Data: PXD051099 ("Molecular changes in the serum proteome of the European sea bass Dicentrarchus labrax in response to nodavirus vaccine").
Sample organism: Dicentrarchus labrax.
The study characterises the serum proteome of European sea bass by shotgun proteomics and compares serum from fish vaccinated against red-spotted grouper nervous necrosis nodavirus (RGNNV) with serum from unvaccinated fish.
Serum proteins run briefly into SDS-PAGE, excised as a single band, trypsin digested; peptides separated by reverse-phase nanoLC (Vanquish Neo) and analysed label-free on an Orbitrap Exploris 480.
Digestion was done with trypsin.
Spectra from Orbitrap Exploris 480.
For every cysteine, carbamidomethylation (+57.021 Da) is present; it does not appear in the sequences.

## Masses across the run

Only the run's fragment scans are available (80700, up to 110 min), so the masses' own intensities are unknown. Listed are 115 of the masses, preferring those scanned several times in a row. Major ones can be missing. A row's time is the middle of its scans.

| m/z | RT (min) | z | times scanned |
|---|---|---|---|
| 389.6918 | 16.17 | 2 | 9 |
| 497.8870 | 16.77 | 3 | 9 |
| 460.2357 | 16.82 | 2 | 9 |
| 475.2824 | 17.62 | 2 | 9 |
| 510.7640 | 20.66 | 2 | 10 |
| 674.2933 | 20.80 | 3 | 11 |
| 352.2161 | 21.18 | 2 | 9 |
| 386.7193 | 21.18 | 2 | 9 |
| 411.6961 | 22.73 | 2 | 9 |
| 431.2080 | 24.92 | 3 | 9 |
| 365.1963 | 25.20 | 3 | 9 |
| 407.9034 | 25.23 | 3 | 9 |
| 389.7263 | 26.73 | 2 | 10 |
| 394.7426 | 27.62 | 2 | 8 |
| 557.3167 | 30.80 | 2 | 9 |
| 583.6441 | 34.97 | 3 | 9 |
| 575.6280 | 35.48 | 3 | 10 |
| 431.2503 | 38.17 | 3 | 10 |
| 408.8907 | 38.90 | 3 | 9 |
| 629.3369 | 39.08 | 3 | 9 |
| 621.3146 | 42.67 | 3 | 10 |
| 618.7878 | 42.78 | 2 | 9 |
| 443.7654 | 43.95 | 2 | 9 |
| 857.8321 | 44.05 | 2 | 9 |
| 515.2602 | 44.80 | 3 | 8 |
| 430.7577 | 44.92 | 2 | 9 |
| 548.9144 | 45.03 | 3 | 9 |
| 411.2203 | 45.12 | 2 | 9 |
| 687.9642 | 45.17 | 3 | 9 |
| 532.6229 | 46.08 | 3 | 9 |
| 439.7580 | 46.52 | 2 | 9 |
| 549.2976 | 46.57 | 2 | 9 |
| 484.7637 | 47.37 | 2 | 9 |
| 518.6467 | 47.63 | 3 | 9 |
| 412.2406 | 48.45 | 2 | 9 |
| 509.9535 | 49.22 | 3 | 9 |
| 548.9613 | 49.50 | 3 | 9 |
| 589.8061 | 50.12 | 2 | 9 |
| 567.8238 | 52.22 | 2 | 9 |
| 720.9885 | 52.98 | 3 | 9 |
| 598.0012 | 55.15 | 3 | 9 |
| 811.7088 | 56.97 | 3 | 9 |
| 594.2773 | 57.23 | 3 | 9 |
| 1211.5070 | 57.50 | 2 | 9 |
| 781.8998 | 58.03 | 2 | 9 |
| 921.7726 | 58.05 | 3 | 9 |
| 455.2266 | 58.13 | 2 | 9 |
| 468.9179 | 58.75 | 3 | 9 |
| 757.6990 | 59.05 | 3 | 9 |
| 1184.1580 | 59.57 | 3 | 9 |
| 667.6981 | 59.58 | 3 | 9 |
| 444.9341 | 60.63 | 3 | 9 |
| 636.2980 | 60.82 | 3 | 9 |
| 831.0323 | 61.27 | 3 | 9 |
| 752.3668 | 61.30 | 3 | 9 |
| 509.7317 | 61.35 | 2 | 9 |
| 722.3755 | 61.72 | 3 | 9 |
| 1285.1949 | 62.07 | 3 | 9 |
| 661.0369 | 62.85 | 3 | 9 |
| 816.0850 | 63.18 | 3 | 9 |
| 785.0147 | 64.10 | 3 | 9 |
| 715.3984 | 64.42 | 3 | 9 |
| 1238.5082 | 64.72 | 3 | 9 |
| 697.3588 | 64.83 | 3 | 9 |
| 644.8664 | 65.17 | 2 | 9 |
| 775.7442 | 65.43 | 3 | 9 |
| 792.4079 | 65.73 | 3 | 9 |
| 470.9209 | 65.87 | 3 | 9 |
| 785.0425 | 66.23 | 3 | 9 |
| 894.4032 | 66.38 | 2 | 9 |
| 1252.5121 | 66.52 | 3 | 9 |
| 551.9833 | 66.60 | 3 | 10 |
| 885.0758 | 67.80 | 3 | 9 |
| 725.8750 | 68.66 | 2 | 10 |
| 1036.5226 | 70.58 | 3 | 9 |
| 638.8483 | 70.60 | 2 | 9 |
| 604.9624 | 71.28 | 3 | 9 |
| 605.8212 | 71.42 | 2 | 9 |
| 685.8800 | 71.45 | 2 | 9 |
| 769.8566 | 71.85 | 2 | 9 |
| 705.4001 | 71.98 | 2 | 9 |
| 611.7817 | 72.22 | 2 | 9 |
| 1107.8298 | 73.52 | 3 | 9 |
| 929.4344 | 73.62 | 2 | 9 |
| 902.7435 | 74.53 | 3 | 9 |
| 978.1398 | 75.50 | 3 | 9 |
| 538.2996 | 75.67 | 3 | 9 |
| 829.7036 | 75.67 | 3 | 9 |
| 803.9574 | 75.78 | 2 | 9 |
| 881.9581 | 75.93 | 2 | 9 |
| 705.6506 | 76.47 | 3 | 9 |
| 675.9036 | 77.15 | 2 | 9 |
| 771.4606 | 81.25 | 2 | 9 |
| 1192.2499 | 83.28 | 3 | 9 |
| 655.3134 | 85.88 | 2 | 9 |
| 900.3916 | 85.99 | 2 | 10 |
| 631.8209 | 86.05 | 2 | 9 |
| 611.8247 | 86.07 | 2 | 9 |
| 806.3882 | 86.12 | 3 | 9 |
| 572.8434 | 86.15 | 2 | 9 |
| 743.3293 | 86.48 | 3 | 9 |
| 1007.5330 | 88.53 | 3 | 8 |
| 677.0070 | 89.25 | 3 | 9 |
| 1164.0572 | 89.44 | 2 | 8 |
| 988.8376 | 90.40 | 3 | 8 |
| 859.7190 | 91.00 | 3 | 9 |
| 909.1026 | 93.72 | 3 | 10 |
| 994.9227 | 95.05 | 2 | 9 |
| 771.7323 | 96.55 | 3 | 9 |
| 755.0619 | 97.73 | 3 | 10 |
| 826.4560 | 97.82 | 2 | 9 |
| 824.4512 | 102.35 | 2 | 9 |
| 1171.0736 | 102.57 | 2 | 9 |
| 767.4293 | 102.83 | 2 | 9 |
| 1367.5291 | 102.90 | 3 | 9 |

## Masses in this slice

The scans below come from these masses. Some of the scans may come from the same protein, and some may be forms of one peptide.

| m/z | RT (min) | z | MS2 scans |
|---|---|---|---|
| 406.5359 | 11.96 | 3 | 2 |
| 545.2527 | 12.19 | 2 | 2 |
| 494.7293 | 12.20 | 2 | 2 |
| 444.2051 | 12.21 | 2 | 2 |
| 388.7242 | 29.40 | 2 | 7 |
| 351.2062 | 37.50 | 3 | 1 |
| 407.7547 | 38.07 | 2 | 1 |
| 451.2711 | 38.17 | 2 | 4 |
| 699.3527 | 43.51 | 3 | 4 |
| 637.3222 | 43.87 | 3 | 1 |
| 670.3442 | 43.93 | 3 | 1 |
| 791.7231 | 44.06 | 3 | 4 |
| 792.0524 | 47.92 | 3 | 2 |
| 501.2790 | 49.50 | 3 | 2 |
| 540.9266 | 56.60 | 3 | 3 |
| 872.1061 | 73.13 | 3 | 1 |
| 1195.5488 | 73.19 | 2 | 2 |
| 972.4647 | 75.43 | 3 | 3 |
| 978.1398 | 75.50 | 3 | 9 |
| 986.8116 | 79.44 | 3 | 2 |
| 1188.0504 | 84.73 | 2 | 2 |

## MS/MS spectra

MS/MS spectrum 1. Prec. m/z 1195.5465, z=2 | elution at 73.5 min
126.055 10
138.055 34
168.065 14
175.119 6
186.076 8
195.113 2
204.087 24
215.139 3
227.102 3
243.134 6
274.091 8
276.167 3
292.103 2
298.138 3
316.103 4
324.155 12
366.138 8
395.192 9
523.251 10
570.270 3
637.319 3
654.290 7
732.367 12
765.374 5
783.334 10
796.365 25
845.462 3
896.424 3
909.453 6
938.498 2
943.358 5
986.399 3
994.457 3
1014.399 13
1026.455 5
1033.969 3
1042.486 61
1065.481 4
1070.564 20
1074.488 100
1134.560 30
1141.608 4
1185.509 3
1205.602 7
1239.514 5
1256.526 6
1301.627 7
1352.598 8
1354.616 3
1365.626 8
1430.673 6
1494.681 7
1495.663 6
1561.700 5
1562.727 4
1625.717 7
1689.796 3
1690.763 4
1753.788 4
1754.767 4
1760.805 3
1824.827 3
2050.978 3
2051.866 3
Sequences that fit: {"LEPPEAQMECAPGALPEM(ox)FTR": 0.99}
Source protein: Cystatin kininogen-type domain-containing protein (kng1, A0A8P4KQN8)
Peak identities:
* 175.119 = y1
* 195.113 = int(PP)
* 215.139 = a2
* 227.102 = int(EP)
* 243.134 = b2
* 276.167 = y2
* 298.138 = int(PEA)
* 324.155 = int(EPP)
* 395.192 = int(PPEA)
* 523.251 = int(PPEAQ)
* 570.270 = y4
* 637.319 = b6
* 654.290 = int(PPEAQM)
* 732.367 = y6-CH4SO
* 765.374 = b7
* 796.365 = y6
* 896.424 = b8
* 909.453 = y7
* 1042.486 = y19-CH4SO^2
* 1065.481 = y19-H2O^2
* 1070.564 = y10-CH4SO
* 1074.488 = y19^2
* 1134.560 = y10
* 1141.608 = y11-CH4SO
* 1185.509 = b10
* 1205.602 = y11
* 1239.514 = b11-NH3
* 1256.526 = b11
* 1301.627 = y12-CH4SO
* 1365.626 = y12
* 1430.673 = y13-CH4SO
* 1494.681 = y13
* 1625.717 = y14
* 1753.788 = y15
* 1760.805 = y16-CH4SO
* 1824.827 = y16

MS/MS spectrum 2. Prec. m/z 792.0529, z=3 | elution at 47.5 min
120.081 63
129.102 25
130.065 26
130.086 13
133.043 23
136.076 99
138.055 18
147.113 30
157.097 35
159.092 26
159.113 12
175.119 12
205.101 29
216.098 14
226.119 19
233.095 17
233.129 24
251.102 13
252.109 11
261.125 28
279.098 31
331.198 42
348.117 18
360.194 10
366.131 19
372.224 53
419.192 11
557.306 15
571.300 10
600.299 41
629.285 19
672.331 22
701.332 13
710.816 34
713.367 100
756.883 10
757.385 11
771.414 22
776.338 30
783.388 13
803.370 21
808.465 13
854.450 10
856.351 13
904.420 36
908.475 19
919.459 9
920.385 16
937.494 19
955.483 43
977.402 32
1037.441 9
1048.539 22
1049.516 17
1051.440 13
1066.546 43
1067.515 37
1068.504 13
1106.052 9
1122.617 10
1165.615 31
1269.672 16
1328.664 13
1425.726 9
Sequences that fit: {"YN(deam)SVSDSTHLFTLHSISHATR": 0.99}
Source protein: Cystatin kininogen-type domain-containing protein (kng1, A0A8P4KQN8)
Peak identities:
* 120.081 = imm F
* 136.076 = imm Y
* 175.119 = y1
* 251.102 = a2
* 279.098 = b2
* 348.117 = b3-H2O
* 366.131 = b3
* 571.300 = y5
* 771.414 = y7
* 854.450 = y15^2
* 908.475 = y8
* 955.483 = y17^2
* 1048.539 = y19^2
* 1106.052 = y20^2
* 1122.617 = y10
* 1269.672 = y11

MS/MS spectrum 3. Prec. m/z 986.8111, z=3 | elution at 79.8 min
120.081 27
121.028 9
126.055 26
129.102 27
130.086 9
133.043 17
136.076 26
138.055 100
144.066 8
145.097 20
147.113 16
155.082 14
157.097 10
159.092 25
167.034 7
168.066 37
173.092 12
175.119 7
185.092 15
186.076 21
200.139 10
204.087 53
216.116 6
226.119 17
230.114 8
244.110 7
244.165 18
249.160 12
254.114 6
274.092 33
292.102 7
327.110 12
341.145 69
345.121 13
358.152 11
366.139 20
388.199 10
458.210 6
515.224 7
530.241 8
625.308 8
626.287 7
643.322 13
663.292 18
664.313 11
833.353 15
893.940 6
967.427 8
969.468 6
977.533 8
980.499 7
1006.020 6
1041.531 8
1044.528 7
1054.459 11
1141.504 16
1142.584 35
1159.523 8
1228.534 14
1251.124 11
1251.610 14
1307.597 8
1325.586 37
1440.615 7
Sequences that fit: {"(+26)-ASCLGCPVEIDDNSEDLRSPLSVSIAK": 0.35}
Source protein: Cystatin kininogen-type domain-containing protein (kng1, A0A8P4KQN8), if the peptide is right
Peak identities:
* 129.102 = y1-H2O
* 130.086 = y1-NH3
* 133.043 = imm C(cam)
* 147.113 = y1
* 157.097 = a2
* 185.092 = b2
* 200.139 = y2-H2O
* 327.110 = b3-H2O
* 345.121 = b3
* 458.210 = b4
* 515.224 = b5
* 1044.528 = y19^2
* 1142.584 = y21^2
* 1228.534 = b11
* 1251.124 = y23^2

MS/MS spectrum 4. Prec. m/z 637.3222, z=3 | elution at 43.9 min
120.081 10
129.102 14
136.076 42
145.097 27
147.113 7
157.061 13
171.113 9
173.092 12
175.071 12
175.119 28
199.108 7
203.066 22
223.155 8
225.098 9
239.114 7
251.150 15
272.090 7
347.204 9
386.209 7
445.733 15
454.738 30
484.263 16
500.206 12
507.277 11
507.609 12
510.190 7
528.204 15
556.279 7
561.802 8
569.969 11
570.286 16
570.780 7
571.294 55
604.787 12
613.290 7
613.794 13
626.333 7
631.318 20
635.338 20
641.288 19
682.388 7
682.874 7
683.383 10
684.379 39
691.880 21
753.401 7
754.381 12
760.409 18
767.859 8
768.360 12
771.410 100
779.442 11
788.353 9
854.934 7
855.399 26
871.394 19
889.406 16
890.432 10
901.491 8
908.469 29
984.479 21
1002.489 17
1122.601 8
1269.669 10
Relative to scan 2, the neutral mass is about 464.19 Da lighter. Shared peaks include scan 2's y1, y5, y7, y8, y10 and y11.
Sequences that fit: {"SDSTHLFTLHSISHATR": 0.99}
Source protein: Cystatin kininogen-type domain-containing protein (kng1, A0A8P4KQN8)
Peak identities:
* 120.081 = imm F
* 145.097 = int(AT-CO)
* 173.092 = int(AT)
* 175.071 = a2
* 175.119 = y1
* 203.066 = b2
* 223.155 = int(HL-CO)
* 225.098 = int(HS)
* 239.114 = int(TH)
* 251.150 = int(HL)
* 272.090 = b3-H2O
* 347.204 = y3
* 386.209 = y7^2
* 445.733 = y8-H2O^2
* 454.738 = y8^2
* 484.263 = y4
* 500.206 = a5
* 510.190 = b5-H2O
* 528.204 = b5
* 561.802 = y10^2
* 569.969 = y15^3
* 571.294 = y5
* 604.787 = b11-H2O^2
* 613.290 = a6
* 613.794 = b11^2
* 626.333 = y11-H2O^2
* 631.318 = prec-H2O^3
* 635.338 = y11^2
* 641.288 = b6
* 682.874 = y12-H2O^2
* 684.379 = y6
* 691.880 = y12^2
* 753.401 = y7-H2O
* 754.381 = y7-NH3
* 760.409 = y13^2
* 771.410 = y7
* 788.353 = b7
* 871.394 = b8-H2O
* 889.406 = b8
* 908.469 = y8
* 984.479 = b9-H2O
* 1002.489 = b9
* 1122.601 = y10
* 1269.669 = y11

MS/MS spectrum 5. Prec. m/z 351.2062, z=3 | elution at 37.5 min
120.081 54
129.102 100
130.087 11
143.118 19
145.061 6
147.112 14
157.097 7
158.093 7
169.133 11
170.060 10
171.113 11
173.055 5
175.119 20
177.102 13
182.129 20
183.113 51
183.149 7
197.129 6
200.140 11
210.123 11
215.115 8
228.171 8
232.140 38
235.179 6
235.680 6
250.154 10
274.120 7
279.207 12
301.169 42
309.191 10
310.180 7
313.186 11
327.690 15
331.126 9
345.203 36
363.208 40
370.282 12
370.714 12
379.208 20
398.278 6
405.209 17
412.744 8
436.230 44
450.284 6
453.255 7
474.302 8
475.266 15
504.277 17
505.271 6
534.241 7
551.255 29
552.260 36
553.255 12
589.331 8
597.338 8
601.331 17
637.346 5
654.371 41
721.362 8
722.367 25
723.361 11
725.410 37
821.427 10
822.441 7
Sequences that fit: {"QVVAGFRFK": 0.99}
Source protein: Cystatin kininogen-type domain-containing protein (kng1, A0A8P4KQN8)
Peak identities:
* 120.081 = imm F
* 129.102 = y1-H2O
* 130.087 = y1-NH3
* 147.112 = y1
* 200.140 = a2
* 210.123 = b2-H2O
* 309.191 = b3-H2O
* 310.180 = b3-NH3
* 327.690 = y5^2
* 345.203 = prec-H2O^3
* 363.208 = y6^2
* 370.714 = b7-H2O^2
* 412.744 = y7^2
* 450.284 = y3
* 453.255 = b8^2
* 637.346 = y5-NH3
* 654.371 = y5
* 725.410 = y6

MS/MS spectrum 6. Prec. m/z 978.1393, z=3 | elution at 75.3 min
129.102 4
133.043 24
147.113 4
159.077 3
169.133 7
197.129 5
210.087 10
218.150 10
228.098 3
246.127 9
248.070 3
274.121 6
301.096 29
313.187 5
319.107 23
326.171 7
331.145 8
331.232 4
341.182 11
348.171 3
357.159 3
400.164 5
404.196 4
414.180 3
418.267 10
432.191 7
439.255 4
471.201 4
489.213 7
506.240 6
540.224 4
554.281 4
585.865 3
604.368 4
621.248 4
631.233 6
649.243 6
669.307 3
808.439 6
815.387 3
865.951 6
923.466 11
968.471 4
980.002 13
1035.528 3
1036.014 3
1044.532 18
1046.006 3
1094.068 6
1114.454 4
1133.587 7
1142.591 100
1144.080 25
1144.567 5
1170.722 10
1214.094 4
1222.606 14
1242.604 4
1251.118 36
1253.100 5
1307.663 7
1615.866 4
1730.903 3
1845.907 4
Sequences that fit: {"ASCLGCPVEIDDNSEDLRSPLSVSIAK": 0.99}
Source protein: Cystatin kininogen-type domain-containing protein (kng1, A0A8P4KQN8)
Peak identities:
* 129.102 = y1-H2O
* 133.043 = imm C(cam)
* 147.113 = y1
* 159.077 = b2
* 169.133 = int(PV-CO)
* 197.129 = int(PV)
* 218.150 = y2
* 246.127 = int(CL-CO)
* 248.070 = int(SC)
* 274.121 = int(CL)
* 301.096 = b3-H2O
* 319.107 = b3
* 326.171 = int(PVE)
* 331.145 = int(CLG)
* 331.232 = y3
* 357.159 = int(CPV)
* 404.196 = a4
* 414.180 = b4-H2O
* 418.267 = y4
* 432.191 = b4
* 439.255 = int(PVEI)
* 471.201 = b5-H2O
* 489.213 = b5
* 554.281 = int(PVEID)
* 585.865 = y11^2
* 604.368 = y6
* 621.248 = a6
* 631.233 = b6-H2O
* 649.243 = b6
* 669.307 = int(PVEIDD)
* 808.439 = y15^2
* 865.951 = y16^2
* 923.466 = y17^2
* 980.002 = y18^2
* 1035.528 = y19-H2O^2
* 1036.014 = y19-NH3^2
* 1044.532 = y19^2
* 1094.068 = y20^2
* 1133.587 = y21-H2O^2
* 1142.591 = y21^2
* 1170.722 = y11
* 1214.094 = y22-NH3^2
* 1222.606 = y22^2
* 1242.604 = y23-NH3^2
* 1251.118 = y23^2
* 1307.663 = y24^2
* 1615.866 = y15
* 1730.903 = y16
* 1845.907 = y17

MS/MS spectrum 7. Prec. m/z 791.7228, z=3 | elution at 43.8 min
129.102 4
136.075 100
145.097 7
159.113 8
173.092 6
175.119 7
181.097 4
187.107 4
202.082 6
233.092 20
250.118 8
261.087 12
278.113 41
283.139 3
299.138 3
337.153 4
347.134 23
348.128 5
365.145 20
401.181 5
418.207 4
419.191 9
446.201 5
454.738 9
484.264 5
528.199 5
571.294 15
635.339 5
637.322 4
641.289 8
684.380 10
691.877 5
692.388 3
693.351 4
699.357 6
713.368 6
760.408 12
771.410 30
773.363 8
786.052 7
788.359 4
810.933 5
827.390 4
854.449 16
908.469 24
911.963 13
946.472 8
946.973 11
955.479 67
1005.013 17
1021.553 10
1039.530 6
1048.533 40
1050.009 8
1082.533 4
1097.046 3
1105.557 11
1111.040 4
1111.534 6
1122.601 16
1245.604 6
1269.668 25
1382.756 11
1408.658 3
Relative to scan 2, this peptide measures about 0.99 Da lighter. The peaks in common include that scan's y5, y7, y8, y10, y11, y15^2, y17^2 and y19^2. Moved by the same mass, divided by the ion's charge: that scan's b2 to 278.113, b3 to 365.145, y20^2 to 1105.557.
Sequences that fit: {"YNSVSDSTHLFTLHSISHATR": 0.99}
Source protein: Cystatin kininogen-type domain-containing protein (kng1, A0A8P4KQN8)
Peak identities:
* 136.075 = imm Y
* 145.097 = int(AT-CO)
* 159.113 = int(SV-CO)
* 173.092 = int(AT)
* 175.119 = y1
* 187.107 = int(SV)
* 202.082 = int(NS)
* 250.118 = a2
* 261.087 = b2-NH3
* 278.113 = b2
* 337.153 = a3
* 347.134 = b3-H2O
* 365.145 = b3
* 446.201 = b4-H2O
* 454.738 = y8^2
* 484.264 = y4
* 571.294 = y5
* 635.339 = y11^2
* 684.380 = y6
* 691.877 = y12^2
* 699.357 = y19^3
* 760.408 = y13^2
* 771.410 = y7
* 786.052 = prec-NH3^3
* 810.933 = y14^2
* 854.449 = y15^2
* 908.469 = y8
* 911.963 = y16^2
* 946.472 = y17-H2O^2
* 946.973 = y17-NH3^2
* 955.479 = y17^2
* 1005.013 = y18^2
* 1021.553 = y9
* 1039.530 = y19-H2O^2
* 1048.533 = y19^2
* 1097.046 = y20-NH3^2
* 1105.557 = y20^2
* 1122.601 = y10
* 1269.668 = y11
* 1382.756 = y12

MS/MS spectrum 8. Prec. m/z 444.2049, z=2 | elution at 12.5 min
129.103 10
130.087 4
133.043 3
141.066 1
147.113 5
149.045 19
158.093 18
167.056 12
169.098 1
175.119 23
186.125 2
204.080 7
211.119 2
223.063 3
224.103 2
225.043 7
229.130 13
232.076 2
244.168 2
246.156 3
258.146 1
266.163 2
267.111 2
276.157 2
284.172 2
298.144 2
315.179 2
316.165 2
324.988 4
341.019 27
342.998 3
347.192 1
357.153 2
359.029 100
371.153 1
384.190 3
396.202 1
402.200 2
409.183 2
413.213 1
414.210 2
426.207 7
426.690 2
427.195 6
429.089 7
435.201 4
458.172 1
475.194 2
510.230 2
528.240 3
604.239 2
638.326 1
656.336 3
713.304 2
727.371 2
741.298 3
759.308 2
Sequences that fit: {"CAKDEHK": 0.90}
Source protein: Cystatin kininogen-type domain-containing protein (kng1, A0A8P4KQN8)
Peak identities:
* 129.103 = y1-H2O
* 130.087 = y1-NH3
* 133.043 = a1
* 147.113 = y1
* 204.080 = a2
* 232.076 = b2
* 266.163 = y2-H2O
* 284.172 = y2
* 371.153 = b6^2
* 413.213 = y3
* 435.201 = prec-H2O^2
* 458.172 = b4-NH3
* 475.194 = b4
* 510.230 = y4-H2O
* 528.240 = y4
* 604.239 = b5
* 638.326 = y5-H2O
* 656.336 = y5
* 713.304 = a6
* 727.371 = y6
* 741.298 = b6

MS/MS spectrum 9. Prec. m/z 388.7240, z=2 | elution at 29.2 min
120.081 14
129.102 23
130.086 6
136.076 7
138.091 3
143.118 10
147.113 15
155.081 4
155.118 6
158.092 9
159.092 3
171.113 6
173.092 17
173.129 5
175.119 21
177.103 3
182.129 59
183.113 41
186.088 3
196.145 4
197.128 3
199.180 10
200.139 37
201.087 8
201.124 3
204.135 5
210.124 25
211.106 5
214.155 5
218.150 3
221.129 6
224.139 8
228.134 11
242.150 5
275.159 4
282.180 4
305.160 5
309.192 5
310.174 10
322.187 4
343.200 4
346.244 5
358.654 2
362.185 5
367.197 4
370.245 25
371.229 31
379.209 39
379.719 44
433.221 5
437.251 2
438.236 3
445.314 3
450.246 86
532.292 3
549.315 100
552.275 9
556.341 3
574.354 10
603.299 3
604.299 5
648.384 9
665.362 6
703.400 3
Compared with scan 5, this peptide measures about 275.16 Da lighter. Shifted by that mass, divided by the ion's charge: scan 5's y3 to 175.119 (y1 here), y5 to 379.209 (y3 here), y6 to 450.246 (y4 here), y7^2 to 275.159 (y5^2 here).
Sequences that fit: {"QVVAGFR": 0.99}
Source protein: Cystatin kininogen-type domain-containing protein (kng1, A0A8P4KQN8)
Peak identities:
* 120.081 = imm F
* 143.118 = int(VA-CO)
* 158.092 = y1-NH3
* 171.113 = int(VA)
* 175.119 = y1
* 200.139 = a2
* 210.124 = b2-H2O
* 211.106 = b2-NH3
* 228.134 = b2
* 275.159 = y5^2
* 305.160 = y2-NH3
* 309.192 = b3-H2O
* 310.174 = b3-NH3
* 322.187 = y2
* 362.185 = y3-NH3
* 379.209 = y3
* 379.719 = prec-H2O^2
* 433.221 = y4-NH3
* 437.251 = b5-H2O
* 438.236 = b5-NH3
* 450.246 = y4
* 532.292 = y5-NH3
* 549.315 = y5
* 648.384 = y6

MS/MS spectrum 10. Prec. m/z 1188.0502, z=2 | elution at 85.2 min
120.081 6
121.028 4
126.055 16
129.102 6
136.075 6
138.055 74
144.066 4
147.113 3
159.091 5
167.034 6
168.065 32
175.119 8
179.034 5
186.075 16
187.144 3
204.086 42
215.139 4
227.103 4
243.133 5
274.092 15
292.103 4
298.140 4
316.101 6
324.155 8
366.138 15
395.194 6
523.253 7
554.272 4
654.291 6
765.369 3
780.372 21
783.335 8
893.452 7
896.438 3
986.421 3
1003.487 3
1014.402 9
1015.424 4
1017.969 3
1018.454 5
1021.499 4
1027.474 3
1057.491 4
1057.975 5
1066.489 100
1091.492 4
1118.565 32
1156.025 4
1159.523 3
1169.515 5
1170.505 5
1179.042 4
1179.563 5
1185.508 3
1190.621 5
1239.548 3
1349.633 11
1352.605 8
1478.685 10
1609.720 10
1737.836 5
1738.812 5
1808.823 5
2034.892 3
Sequences that fit: {"LEPPEAQMECAPGALPEMFTR at M+1": 0.99}
Source protein: Cystatin kininogen-type domain-containing protein (kng1, A0A8P4KQN8)
Peak identities:
* 120.081 = imm F
* 175.119 = y1
* 215.139 = a2
* 243.133 = b2
* 298.140 = int(PEA)
* 324.155 = int(EPP)
* 395.194 = int(PPEA)
* 523.253 = int(PPEAQ)
* 554.272 = y4
* 654.291 = int(PPEAQM)
* 765.369 = b7
* 780.372 = y6
* 893.452 = y7
* 1003.487 = y9-H2O
* 1017.969 = y18^2
* 1021.499 = y9
* 1057.491 = y19-H2O^2
* 1057.975 = y19-NH3^2
* 1066.489 = y19^2
* 1118.565 = y10
* 1179.042 = prec-NH3^2
* 1185.508 = b10
* 1349.633 = y12
* 1478.685 = y13
* 1609.720 = y14
* 1808.823 = y16
* 2034.892 = y18

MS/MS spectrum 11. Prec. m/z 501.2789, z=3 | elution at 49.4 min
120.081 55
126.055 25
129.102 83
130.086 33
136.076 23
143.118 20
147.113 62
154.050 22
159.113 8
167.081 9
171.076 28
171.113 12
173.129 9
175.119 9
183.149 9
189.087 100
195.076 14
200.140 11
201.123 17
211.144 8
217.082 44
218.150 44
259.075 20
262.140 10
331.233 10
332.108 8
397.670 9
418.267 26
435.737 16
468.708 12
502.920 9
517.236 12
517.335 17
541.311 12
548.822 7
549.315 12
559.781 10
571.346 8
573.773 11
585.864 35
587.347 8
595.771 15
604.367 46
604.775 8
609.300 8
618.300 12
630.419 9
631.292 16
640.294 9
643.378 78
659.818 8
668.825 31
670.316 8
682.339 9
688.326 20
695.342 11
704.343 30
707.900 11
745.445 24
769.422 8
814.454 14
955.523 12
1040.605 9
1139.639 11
Against scan 6, this peptide measures about 1430.58 Da lighter. Shared peaks include scan 6's y1, y2, y3, y4, y6 and y11^2.
Sequences that fit: {"SEDLRSPLSVSIAK": 0.99}
Source protein: Cystatin kininogen-type domain-containing protein (kng1, A0A8P4KQN8)
Peak identities:
* 129.102 = y1-H2O
* 130.086 = y1-NH3
* 147.113 = y1
* 183.149 = int(PL-CO)
* 189.087 = a2
* 200.140 = y2-H2O
* 201.123 = y2-NH3
* 211.144 = int(PL)
* 217.082 = b2
* 218.150 = y2
* 331.233 = y3
* 332.108 = b3
* 418.267 = y4
* 517.335 = y5
* 585.864 = y11^2
* 604.367 = y6
* 643.378 = y12^2
* 670.316 = b6-H2O
* 688.326 = b6
* 707.900 = y13^2
* 1040.605 = y10-NH3

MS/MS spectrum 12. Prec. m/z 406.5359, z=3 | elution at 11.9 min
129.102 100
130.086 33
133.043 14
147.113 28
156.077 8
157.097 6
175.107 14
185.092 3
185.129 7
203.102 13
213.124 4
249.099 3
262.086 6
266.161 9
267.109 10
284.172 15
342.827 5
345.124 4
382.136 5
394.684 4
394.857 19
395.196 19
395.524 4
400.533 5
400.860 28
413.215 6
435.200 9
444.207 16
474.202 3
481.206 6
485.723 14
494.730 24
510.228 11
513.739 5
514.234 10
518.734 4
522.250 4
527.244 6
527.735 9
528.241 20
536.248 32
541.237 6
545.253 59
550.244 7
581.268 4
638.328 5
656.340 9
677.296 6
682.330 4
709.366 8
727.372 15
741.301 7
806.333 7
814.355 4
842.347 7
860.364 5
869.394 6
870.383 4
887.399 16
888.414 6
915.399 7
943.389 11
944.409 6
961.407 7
Against scan 8, this peptide measures about 330.19 Da heavier. The peaks in common include scan 8's y1, y2, y3, y4, y5 and y6. Shifted by that mass, divided by the ion's charge: scan 8's b6^2 to 536.248 (b9^2 here).
Sequences that fit: {"KTTCAKDEHK": 0.99}
Source protein: Cystatin kininogen-type domain-containing protein (kng1, A0A8P4KQN8)
Peak identities:
* 129.102 = y1-H2O
* 130.086 = y1-NH3
* 133.043 = imm C(cam)
* 147.113 = y1
* 157.097 = b3-H2O^2
* 175.107 = int(TT-CO)
* 185.092 = int(TT-H2O)
* 203.102 = int(TT)
* 213.124 = b2-NH3
* 249.099 = int(EH-H2O)
* 262.086 = int(TC)
* 266.161 = y2-H2O
* 267.109 = int(EH)
* 284.172 = y2
* 382.136 = int(DEH)
* 394.684 = b7-NH3^2
* 400.533 = prec-H2O^3
* 400.860 = prec-NH3^3
* 413.215 = y3
* 435.200 = y7-H2O^2
* 444.207 = y7^2
* 474.202 = b4-NH3
* 485.723 = y8-H2O^2
* 494.730 = y8^2
* 510.228 = y4-H2O
* 527.244 = b9-H2O^2
* 527.735 = b9-NH3^2
* 528.241 = y4
* 536.248 = b9^2
* 545.253 = y9^2
* 638.328 = y5-H2O
* 656.340 = y5
* 709.366 = y6-H2O
* 727.372 = y6
* 869.394 = y7-H2O
* 870.383 = y7-NH3
* 887.399 = y7

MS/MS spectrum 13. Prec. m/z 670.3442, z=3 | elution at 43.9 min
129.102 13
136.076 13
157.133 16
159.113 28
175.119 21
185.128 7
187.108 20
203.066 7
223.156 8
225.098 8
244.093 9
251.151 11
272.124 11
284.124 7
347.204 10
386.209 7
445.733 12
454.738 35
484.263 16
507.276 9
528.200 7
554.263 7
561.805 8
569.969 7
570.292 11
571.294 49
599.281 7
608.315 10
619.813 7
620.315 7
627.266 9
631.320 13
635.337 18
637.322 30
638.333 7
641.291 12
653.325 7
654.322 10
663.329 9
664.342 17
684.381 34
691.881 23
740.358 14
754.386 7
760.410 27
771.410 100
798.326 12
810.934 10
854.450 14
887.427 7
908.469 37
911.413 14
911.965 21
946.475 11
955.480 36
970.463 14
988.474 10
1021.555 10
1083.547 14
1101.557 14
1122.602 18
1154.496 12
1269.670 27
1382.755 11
Against scan 4, the neutral mass is about 99.07 Da heavier. The peaks in common include scan 4's y8^2, y10, y10^2, y11, y11^2, y12^2, y13^2 and y15^3. Shifted by that mass, divided by the ion's charge: scan 4's b6 to 740.358 (b7 here), b7 to 887.427 (b8 here), b8 to 988.474 (b9 here), b9 to 1101.557 (b10 here), b11^2 to 663.329 (b12^2 here).
Sequences that fit: {"VSDSTHLFTLHSISHATR": 0.99}
Source protein: Cystatin kininogen-type domain-containing protein (kng1, A0A8P4KQN8)
Peak identities:
* 159.113 = a2
* 175.119 = y1
* 187.108 = b2
* 203.066 = int(SD)
* 223.156 = int(HL-CO)
* 225.098 = int(HS)
* 251.151 = int(HL)
* 284.124 = b3-H2O
* 347.204 = y3
* 386.209 = y7^2
* 445.733 = y8-H2O^2
* 454.738 = y8^2
* 484.263 = y4
* 554.263 = y5-NH3
* 561.805 = y10^2
* 569.969 = y15^3
* 571.294 = y5
* 608.315 = y16^3
* 619.813 = b11^2
* 620.315 = b11^2+i
* 635.337 = y11^2
* 637.322 = y17^3
* 654.322 = b12-H2O^2
* 663.329 = b12^2
* 664.342 = prec-H2O^3
* 684.381 = y6
* 691.881 = y12^2
* 740.358 = b7
* 754.386 = y7-NH3
* 760.410 = y13^2
* 771.410 = y7
* 810.934 = y14^2
* 854.450 = y15^2
* 887.427 = b8
* 908.469 = y8
* 911.965 = y16^2
* 946.475 = y17-H2O^2
* 955.480 = y17^2
* 970.463 = b9-H2O
* 988.474 = b9
* 1021.555 = y9
* 1083.547 = b10-H2O
* 1101.557 = b10
* 1122.602 = y10
* 1269.670 = y11
* 1382.755 = y12

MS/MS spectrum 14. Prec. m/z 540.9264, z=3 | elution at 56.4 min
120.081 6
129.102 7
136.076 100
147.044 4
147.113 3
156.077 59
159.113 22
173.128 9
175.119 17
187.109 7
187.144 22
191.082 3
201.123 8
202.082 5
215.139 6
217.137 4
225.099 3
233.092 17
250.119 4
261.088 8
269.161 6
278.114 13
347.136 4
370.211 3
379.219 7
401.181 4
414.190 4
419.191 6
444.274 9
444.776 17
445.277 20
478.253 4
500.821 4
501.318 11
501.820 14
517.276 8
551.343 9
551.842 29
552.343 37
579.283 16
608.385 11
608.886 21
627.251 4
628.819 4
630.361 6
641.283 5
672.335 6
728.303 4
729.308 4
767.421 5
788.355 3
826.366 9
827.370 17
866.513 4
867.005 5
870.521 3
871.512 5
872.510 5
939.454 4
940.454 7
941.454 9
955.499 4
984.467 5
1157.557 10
Relative to scan 7, the neutral mass is about 752.39 Da lighter. The peaks in common include scan 7's b2. Shifted by that mass: scan 7's y8 to 156.077 (y1 here), y9 to 269.161 (y2 here), y10 to 370.211 (y3 here), y11 to 517.276 (y4 here), y12 to 630.361 (y5 here).
Sequences that fit: {"YNSVSDSTHLFTLH": 0.99}
Source protein: Cystatin kininogen-type domain-containing protein (kng1, A0A8P4KQN8)
Peak identities:
* 120.081 = imm F
* 136.076 = imm Y
* 156.077 = y1
* 250.119 = a2
* 261.088 = b2-NH3
* 269.161 = y2
* 278.114 = b2
* 347.136 = b3-H2O
* 370.211 = y3
* 478.253 = y8^2
* 517.276 = y4
* 579.283 = y10^2
* 628.819 = y11^2
* 630.361 = y5
* 672.335 = y12^2
* 767.421 = y6
* 955.499 = y8
* 1157.557 = y10

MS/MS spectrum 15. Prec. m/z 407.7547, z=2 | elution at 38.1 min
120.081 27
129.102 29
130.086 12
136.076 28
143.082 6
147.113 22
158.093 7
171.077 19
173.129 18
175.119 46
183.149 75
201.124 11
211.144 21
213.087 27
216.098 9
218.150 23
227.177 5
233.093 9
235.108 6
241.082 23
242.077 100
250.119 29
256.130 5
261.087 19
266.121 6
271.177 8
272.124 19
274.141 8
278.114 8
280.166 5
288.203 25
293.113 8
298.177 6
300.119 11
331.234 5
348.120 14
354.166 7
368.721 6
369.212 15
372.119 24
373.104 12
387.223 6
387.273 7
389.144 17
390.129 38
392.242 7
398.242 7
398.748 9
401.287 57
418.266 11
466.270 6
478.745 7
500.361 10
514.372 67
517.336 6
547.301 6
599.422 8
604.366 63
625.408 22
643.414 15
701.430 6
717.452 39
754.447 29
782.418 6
Relative to scan 11, the neutral mass is about 687.32 Da lighter. Recurring here: that scan's y1, y2, y3, y4, y5 and y6.
Sequences that fit: {"PLSVSIAK": 0.99}
Source protein: Cystatin kininogen-type domain-containing protein (kng1, A0A8P4KQN8)
Peak identities:
* 129.102 = y1-H2O
* 130.086 = y1-NH3
* 147.113 = y1
* 183.149 = a2
* 201.124 = y2-NH3
* 211.144 = b2
* 218.150 = y2
* 256.130 = int(SVS-H2O)
* 274.141 = int(SVS)
* 280.166 = b3-H2O
* 298.177 = b3
* 331.234 = y3
* 387.223 = int(LSVS)
* 398.748 = prec-H2O^2
* 418.266 = y4
* 466.270 = b5-H2O
* 517.336 = y5
* 604.366 = y6
* 717.452 = y7

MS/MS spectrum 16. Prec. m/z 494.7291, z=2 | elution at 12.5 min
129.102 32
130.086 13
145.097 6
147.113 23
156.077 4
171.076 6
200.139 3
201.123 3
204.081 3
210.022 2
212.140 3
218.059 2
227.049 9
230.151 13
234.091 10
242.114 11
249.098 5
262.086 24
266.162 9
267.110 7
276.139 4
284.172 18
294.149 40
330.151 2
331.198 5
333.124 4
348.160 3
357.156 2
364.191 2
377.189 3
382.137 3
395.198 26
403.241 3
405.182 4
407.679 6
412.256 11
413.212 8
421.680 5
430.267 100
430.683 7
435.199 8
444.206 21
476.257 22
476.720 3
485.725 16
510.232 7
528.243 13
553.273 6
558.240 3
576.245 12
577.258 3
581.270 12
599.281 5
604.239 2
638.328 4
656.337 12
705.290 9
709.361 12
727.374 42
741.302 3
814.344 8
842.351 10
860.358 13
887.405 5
Relative to scan 8, this peptide measures about 101.05 Da heavier. Shared peaks include that scan's y1, y2, y3, y4, y5 and y6. Shifted by that mass, divided by the ion's charge: scan 8's b2 to 333.124 (b3 here), b4 to 576.245 (b5 here), b5 to 705.290 (b6 here), b6 to 842.351 (b7 here), b6^2 to 421.680 (b7^2 here).
Sequences that fit: {"TCAKDEHK": 0.99}
Source protein: Cystatin kininogen-type domain-containing protein (kng1, A0A8P4KQN8)
Peak identities:
* 129.102 = y1-H2O
* 130.086 = y1-NH3
* 147.113 = y1
* 200.139 = int(AK)
* 234.091 = a2
* 249.098 = int(EH-H2O)
* 262.086 = b2
* 266.162 = y2-H2O
* 267.110 = int(EH)
* 284.172 = y2
* 333.124 = b3
* 364.191 = y6^2
* 382.137 = int(DEH)
* 413.212 = y3
* 421.680 = b7^2
* 435.199 = y7-H2O^2
* 444.206 = y7^2
* 485.725 = prec-H2O^2
* 510.232 = y4-H2O
* 528.243 = y4
* 558.240 = b5-H2O
* 576.245 = b5
* 638.328 = y5-H2O
* 656.337 = y5
* 705.290 = b6
* 709.361 = y6-H2O
* 727.374 = y6
* 842.351 = b7
* 887.405 = y7

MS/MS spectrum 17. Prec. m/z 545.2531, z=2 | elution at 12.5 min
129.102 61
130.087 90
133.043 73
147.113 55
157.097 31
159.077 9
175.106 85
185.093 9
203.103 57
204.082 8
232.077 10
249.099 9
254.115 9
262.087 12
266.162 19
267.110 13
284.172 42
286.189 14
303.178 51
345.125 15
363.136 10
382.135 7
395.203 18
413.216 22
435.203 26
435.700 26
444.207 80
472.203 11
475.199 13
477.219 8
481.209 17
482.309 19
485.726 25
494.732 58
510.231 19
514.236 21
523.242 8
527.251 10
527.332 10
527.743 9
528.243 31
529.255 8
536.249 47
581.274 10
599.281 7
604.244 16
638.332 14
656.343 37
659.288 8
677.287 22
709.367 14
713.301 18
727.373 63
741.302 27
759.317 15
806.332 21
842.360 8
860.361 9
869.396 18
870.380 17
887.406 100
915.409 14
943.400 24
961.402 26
Compared with scan 16, the neutral mass is about 101.05 Da heavier. Shared peaks include scan 16's y1, y2, y3, y4, y5, y6, y7 and y7^2. Moved by the same mass, divided by the ion's charge: that scan's b2 to 363.136 (b3 here), b5 to 677.287 (b6 here), b6 to 806.332 (b7 here), b7 to 943.400 (b8 here), b7^2 to 472.203 (b8^2 here).
Sequences that fit: {"TTCAKDEHK": 0.99}
Source protein: Cystatin kininogen-type domain-containing protein (kng1, A0A8P4KQN8)
Peak identities:
* 129.102 = y1-H2O
* 130.087 = y1-NH3
* 133.043 = imm C(cam)
* 147.113 = y1
* 175.106 = a2
* 185.093 = b2-H2O
* 203.103 = b2
* 204.082 = int(CA-CO)
* 232.077 = int(CA)
* 249.099 = int(EH-H2O)
* 262.087 = int(TC)
* 266.162 = y2-H2O
* 267.110 = int(EH)
* 284.172 = y2
* 345.125 = b3-H2O
* 363.136 = b3
* 382.135 = int(DEH)
* 395.203 = y3-H2O
* 413.216 = y3
* 435.203 = y7-H2O^2
* 435.700 = y7-NH3^2
* 444.207 = y7^2
* 472.203 = b8^2
* 475.199 = int(CAKD)
* 485.726 = y8-H2O^2
* 494.732 = y8^2
* 510.231 = y4-H2O
* 528.243 = y4
* 536.249 = prec-H2O^2
* 638.332 = y5-H2O
* 656.343 = y5
* 659.288 = b6-H2O
* 677.287 = b6
* 709.367 = y6-H2O
* 727.373 = y6
* 806.332 = b7
* 869.396 = y7-H2O
* 870.380 = y7-NH3
* 887.406 = y7
* 943.400 = b8

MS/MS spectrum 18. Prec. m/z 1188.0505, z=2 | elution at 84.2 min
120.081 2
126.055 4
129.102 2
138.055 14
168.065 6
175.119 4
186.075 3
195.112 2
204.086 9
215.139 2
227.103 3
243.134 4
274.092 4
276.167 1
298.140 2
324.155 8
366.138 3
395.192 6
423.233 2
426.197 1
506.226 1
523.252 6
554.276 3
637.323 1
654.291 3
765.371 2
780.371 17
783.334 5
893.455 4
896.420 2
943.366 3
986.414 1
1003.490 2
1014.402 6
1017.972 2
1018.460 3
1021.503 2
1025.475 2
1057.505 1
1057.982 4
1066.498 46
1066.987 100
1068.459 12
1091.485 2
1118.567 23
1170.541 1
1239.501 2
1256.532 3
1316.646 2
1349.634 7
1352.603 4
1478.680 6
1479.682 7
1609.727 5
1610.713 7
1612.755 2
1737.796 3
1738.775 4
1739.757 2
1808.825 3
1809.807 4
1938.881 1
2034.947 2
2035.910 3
Sequences that fit: {"LEPPEAQMECAPGALPEMFTR at M+1": 0.99}
Source protein: Cystatin kininogen-type domain-containing protein (kng1, A0A8P4KQN8)
Peak identities:
* 120.081 = imm F
* 175.119 = y1
* 215.139 = a2
* 243.134 = b2
* 276.167 = y2
* 298.140 = int(PEA)
* 324.155 = int(EPP)
* 395.192 = int(PPEA)
* 423.233 = y3
* 426.197 = int(PEAQ)
* 523.252 = int(PPEAQ)
* 554.276 = y4
* 637.323 = b6
* 654.291 = int(PPEAQM)
* 765.371 = b7
* 780.371 = y6
* 893.455 = y7
* 896.420 = b8
* 1003.490 = y9-H2O
* 1017.972 = y18^2
* 1021.503 = y9
* 1025.475 = b9
* 1057.982 = y19-NH3^2
* 1066.498 = y19^2
* 1118.567 = y10
* 1239.501 = b11-NH3
* 1256.532 = b11
* 1349.634 = y12
* 1478.680 = y13
* 1479.682 = y13+i
* 1609.727 = y14
* 1737.796 = y15
* 1808.825 = y16
* 2034.947 = y18

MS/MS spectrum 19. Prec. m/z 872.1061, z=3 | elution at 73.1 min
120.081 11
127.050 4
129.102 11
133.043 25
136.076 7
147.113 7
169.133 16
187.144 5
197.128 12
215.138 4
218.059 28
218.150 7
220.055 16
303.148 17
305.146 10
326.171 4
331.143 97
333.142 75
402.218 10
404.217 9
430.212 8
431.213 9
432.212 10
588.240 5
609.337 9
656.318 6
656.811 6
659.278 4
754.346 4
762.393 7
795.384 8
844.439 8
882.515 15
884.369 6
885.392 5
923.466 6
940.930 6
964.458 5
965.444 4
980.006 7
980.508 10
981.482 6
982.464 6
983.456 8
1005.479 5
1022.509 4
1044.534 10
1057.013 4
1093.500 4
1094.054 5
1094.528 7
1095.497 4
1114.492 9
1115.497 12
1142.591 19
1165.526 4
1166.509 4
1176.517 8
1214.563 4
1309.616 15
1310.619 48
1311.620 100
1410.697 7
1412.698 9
Against scan 6, the neutral mass is about 318.10 Da lighter. Shared peaks include scan 6's y1, y2, y17^2, y18^2, y19^2, y20^2 and y21^2. Moved by the same mass: scan 6's b6 to 331.143 (b3 here).
Sequences that fit: {"LGCPVEIDDNSEDLRSPLSVSIAK": 0.90}
Source protein: Cystatin kininogen-type domain-containing protein (kng1, A0A8P4KQN8)
Peak identities:
* 129.102 = y1-H2O
* 133.043 = imm C(cam)
* 147.113 = y1
* 218.150 = y2
* 303.148 = a3
* 326.171 = int(PVE)
* 331.143 = b3
* 656.318 = b6
* 923.466 = y17^2
* 940.930 = b17-NH3^2
* 980.006 = y18^2
* 980.508 = y18^2+i
* 1044.534 = y19^2
* 1094.054 = y20^2
* 1095.497 = b10-H2O
* 1142.591 = y21^2

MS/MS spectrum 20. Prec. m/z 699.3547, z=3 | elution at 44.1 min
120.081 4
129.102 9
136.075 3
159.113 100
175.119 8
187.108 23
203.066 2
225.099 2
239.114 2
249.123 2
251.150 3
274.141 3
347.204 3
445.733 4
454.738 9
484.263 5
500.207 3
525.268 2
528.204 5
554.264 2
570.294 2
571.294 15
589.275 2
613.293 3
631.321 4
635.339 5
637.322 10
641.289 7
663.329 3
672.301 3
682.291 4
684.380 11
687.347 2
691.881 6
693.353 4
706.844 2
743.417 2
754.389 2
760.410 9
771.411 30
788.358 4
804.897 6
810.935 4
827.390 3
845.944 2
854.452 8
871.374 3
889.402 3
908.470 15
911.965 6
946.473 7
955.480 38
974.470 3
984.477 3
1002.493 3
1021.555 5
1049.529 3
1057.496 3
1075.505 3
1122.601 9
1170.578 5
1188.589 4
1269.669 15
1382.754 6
Relative to scan 13, the neutral mass is about 87.03 Da heavier. Shared peaks include that scan's y12, y12^2, y13^2, y14^2, y15^2, y16^2, y17^2 and y17^3. Shifted by that mass, divided by the ion's charge: scan 13's b2 to 274.141 (b3 here), b7 to 827.390 (b8 here), b9 to 1075.505 (b10 here), b10 to 1188.589 (b11 here), b11^2 to 663.329 (b12^2 here).
Sequences that fit: {"SVSDSTHLFTLHSISHATR": 0.99}
Source protein: Cystatin kininogen-type domain-containing protein (kng1, A0A8P4KQN8)
Peak identities:
* 120.081 = imm F
* 159.113 = a2
* 175.119 = y1
* 187.108 = b2
* 203.066 = int(SD)
* 225.099 = int(HS)
* 239.114 = int(TH)
* 249.123 = int(FT)
* 251.150 = int(HL)
* 274.141 = b3
* 347.204 = y3
* 445.733 = y8-H2O^2
* 454.738 = y8^2
* 484.263 = y4
* 554.264 = y5-NH3
* 571.294 = y5
* 635.339 = y11^2
* 637.322 = y17^3
* 663.329 = b12^2
* 684.380 = y6
* 691.881 = y12^2
* 693.353 = prec-H2O^3
* 706.844 = b13^2
* 754.389 = y7-NH3
* 760.410 = y13^2
* 771.411 = y7
* 810.935 = y14^2
* 827.390 = b8
* 845.944 = y15-NH3^2
* 854.452 = y15^2
* 908.470 = y8
* 911.965 = y16^2
* 946.473 = y17-H2O^2
* 955.480 = y17^2
* 1021.555 = y9
* 1057.496 = b10-H2O
* 1075.505 = b10
* 1122.601 = y10
* 1170.578 = b11-H2O
* 1188.589 = b11
* 1269.669 = y11
* 1382.754 = y12

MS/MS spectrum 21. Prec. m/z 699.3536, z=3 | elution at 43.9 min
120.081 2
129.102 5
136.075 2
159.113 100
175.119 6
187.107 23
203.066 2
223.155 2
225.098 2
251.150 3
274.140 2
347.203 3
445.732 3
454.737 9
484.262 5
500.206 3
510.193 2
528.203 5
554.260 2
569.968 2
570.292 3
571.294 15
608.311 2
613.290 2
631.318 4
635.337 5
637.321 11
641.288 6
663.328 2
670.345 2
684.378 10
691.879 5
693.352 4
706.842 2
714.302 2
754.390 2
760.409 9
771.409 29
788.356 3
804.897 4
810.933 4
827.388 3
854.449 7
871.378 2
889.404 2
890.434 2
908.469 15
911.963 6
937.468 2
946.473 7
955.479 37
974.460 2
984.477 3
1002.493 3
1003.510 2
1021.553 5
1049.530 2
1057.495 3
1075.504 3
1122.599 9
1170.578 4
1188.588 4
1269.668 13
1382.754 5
The same precursor as scan 20 and at about the same time. The peaks in common include that scan's y12, y12^2, y13^2, y14^2, y15^2, y16^2, y17^2 and y17^3.
Sequences that fit: {"SVSDSTHLFTLHSISHATR": 0.99}
Source protein: Cystatin kininogen-type domain-containing protein (kng1, A0A8P4KQN8)
Peak identities:
* 120.081 = imm F
* 159.113 = a2
* 175.119 = y1
* 187.107 = b2
* 203.066 = int(SD)
* 223.155 = int(HL-CO)
* 225.098 = int(HS)
* 251.150 = int(HL)
* 274.140 = b3
* 347.203 = y3
* 445.732 = y8-H2O^2
* 454.737 = y8^2
* 484.262 = y4
* 571.294 = y5
* 608.311 = y16^3
* 635.337 = y11^2
* 637.321 = y17^3
* 663.328 = b12^2
* 670.345 = y18^3
* 684.378 = y6
* 691.879 = y12^2
* 693.352 = prec-H2O^3
* 706.842 = b13^2
* 714.302 = b7
* 754.390 = y7-NH3
* 760.409 = y13^2
* 771.409 = y7
* 810.933 = y14^2
* 827.388 = b8
* 854.449 = y15^2
* 908.469 = y8
* 911.963 = y16^2
* 946.473 = y17-H2O^2
* 955.479 = y17^2
* 974.460 = b9
* 1021.553 = y9
* 1057.495 = b10-H2O
* 1075.504 = b10
* 1122.599 = y10
* 1170.578 = b11-H2O
* 1188.588 = b11
* 1269.668 = y11
* 1382.754 = y12

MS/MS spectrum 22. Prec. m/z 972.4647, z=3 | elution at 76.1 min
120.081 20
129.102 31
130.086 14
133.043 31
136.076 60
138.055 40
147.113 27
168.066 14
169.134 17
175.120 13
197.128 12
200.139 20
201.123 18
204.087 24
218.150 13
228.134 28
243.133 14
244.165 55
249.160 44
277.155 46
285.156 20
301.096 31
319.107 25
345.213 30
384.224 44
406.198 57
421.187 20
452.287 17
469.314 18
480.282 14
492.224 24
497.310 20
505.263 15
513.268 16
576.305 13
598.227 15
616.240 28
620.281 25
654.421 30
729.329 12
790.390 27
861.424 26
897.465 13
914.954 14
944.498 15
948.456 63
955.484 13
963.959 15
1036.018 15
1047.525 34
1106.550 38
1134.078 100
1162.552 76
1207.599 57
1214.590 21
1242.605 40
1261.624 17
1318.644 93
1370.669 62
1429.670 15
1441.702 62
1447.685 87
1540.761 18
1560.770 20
Sequences that fit: {"ASCLGCPVEIDDN(-nh3)SEDLRSPLSVSIAK": 0.30}
Source protein: Cystatin kininogen-type domain-containing protein (kng1, A0A8P4KQN8), if the peptide is right
Peak identities:
* 129.102 = y1-H2O
* 130.086 = y1-NH3
* 133.043 = imm C(cam)
* 147.113 = y1
* 200.139 = y2-H2O
* 201.123 = y2-NH3
* 218.150 = y2
* 301.096 = b3-H2O
* 319.107 = b3
* 914.954 = y17^2
* 1036.018 = y19^2
* 1134.078 = y21^2
* 1242.605 = y23^2

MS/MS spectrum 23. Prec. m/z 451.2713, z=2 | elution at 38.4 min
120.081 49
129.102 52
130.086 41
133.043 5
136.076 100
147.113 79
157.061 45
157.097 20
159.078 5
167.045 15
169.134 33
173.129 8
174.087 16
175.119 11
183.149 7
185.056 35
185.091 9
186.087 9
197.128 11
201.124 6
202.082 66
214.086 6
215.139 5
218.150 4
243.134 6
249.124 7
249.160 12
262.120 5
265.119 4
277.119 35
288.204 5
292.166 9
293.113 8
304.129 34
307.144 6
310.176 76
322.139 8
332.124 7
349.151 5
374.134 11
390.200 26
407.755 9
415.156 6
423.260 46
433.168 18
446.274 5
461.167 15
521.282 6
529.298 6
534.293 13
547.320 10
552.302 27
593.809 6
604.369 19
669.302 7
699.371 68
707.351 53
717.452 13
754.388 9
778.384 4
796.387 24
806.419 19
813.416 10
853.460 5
Against scan 15, the neutral mass is about 87.03 Da heavier. Shared peaks include scan 15's y1, y2, y6 and y7.
Sequences that fit: {"SPLSVSIAK": 0.99}
Source protein: Cystatin kininogen-type domain-containing protein (kng1, A0A8P4KQN8)
Peak identities:
* 129.102 = y1-H2O
* 130.086 = y1-NH3
* 147.113 = y1
* 157.097 = a2
* 185.091 = b2
* 201.124 = y2-NH3
* 218.150 = y2
* 407.755 = y8^2
* 604.369 = y6
* 717.452 = y7
Apparently also in the isolation window: SNFELYK (2+, m/z 450.73): b2 202.082, y2 310.176, b3 349.151, y3 423.260, y4 552.302, y5 699.371, y6 813.416

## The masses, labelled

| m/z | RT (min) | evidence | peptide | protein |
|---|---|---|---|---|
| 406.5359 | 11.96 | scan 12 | KTTCAKDEHK | kng1 |
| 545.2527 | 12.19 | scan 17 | TTCAKDEHK | kng1 |
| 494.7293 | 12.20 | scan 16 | TCAKDEHK | kng1 |
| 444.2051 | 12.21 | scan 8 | CAKDEHK | kng1 |
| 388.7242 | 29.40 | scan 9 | QVVAGFR | kng1 |
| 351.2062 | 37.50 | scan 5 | QVVAGFRFK | kng1 |
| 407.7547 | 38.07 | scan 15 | PLSVSIAK | kng1 |
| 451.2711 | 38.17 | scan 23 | SPLSVSIAK | kng1 |
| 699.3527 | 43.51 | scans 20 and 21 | SVSDSTHLFTLHSISHATR | kng1 |
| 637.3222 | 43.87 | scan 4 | SDSTHLFTLHSISHATR | kng1 |
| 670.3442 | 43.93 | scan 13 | VSDSTHLFTLHSISHATR | kng1 |
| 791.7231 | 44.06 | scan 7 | YNSVSDSTHLFTLHSISHATR | kng1 |
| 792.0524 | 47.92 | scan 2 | YN(deam)SVSDSTHLFTLHSISHATR | kng1 |
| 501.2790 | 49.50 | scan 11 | SEDLRSPLSVSIAK | kng1 |
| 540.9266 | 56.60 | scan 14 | YNSVSDSTHLFTLH | kng1 |
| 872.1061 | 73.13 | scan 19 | LGCPVEIDDNSEDLRSPLSVSIAK | kng1 |
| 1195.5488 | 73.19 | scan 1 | LEPPEAQMECAPGALPEM(ox)FTR | kng1 |
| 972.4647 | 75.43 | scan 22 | ASCLGCPVEIDDN(-nh3)SEDLRSPLSVSIAK (only a guess) | kng1, if the peptide is right |
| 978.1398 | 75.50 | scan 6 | ASCLGCPVEIDDNSEDLRSPLSVSIAK | kng1 |
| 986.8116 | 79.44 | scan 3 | (+26)-ASCLGCPVEIDDNSEDLRSPLSVSIAK (only a guess) | kng1, if the peptide is right |
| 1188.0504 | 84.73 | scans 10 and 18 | LEPPEAQMECAPGALPEMFTR at M+1 | kng1 |

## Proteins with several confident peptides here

- Scans 1, 2, 4, 5, 6, 7, 8, 9, 10, 11, 12, 13, 14, 15, 16, 17, 18, 19, 20, 21 and 23: 17 peptides of Cystatin kininogen-type domain-containing protein (kng1, A0A8P4KQN8). These scans cover residues 223-279, 286-295 and 324-344 of its 449 residues. Scans 3 and 22 may belong here too.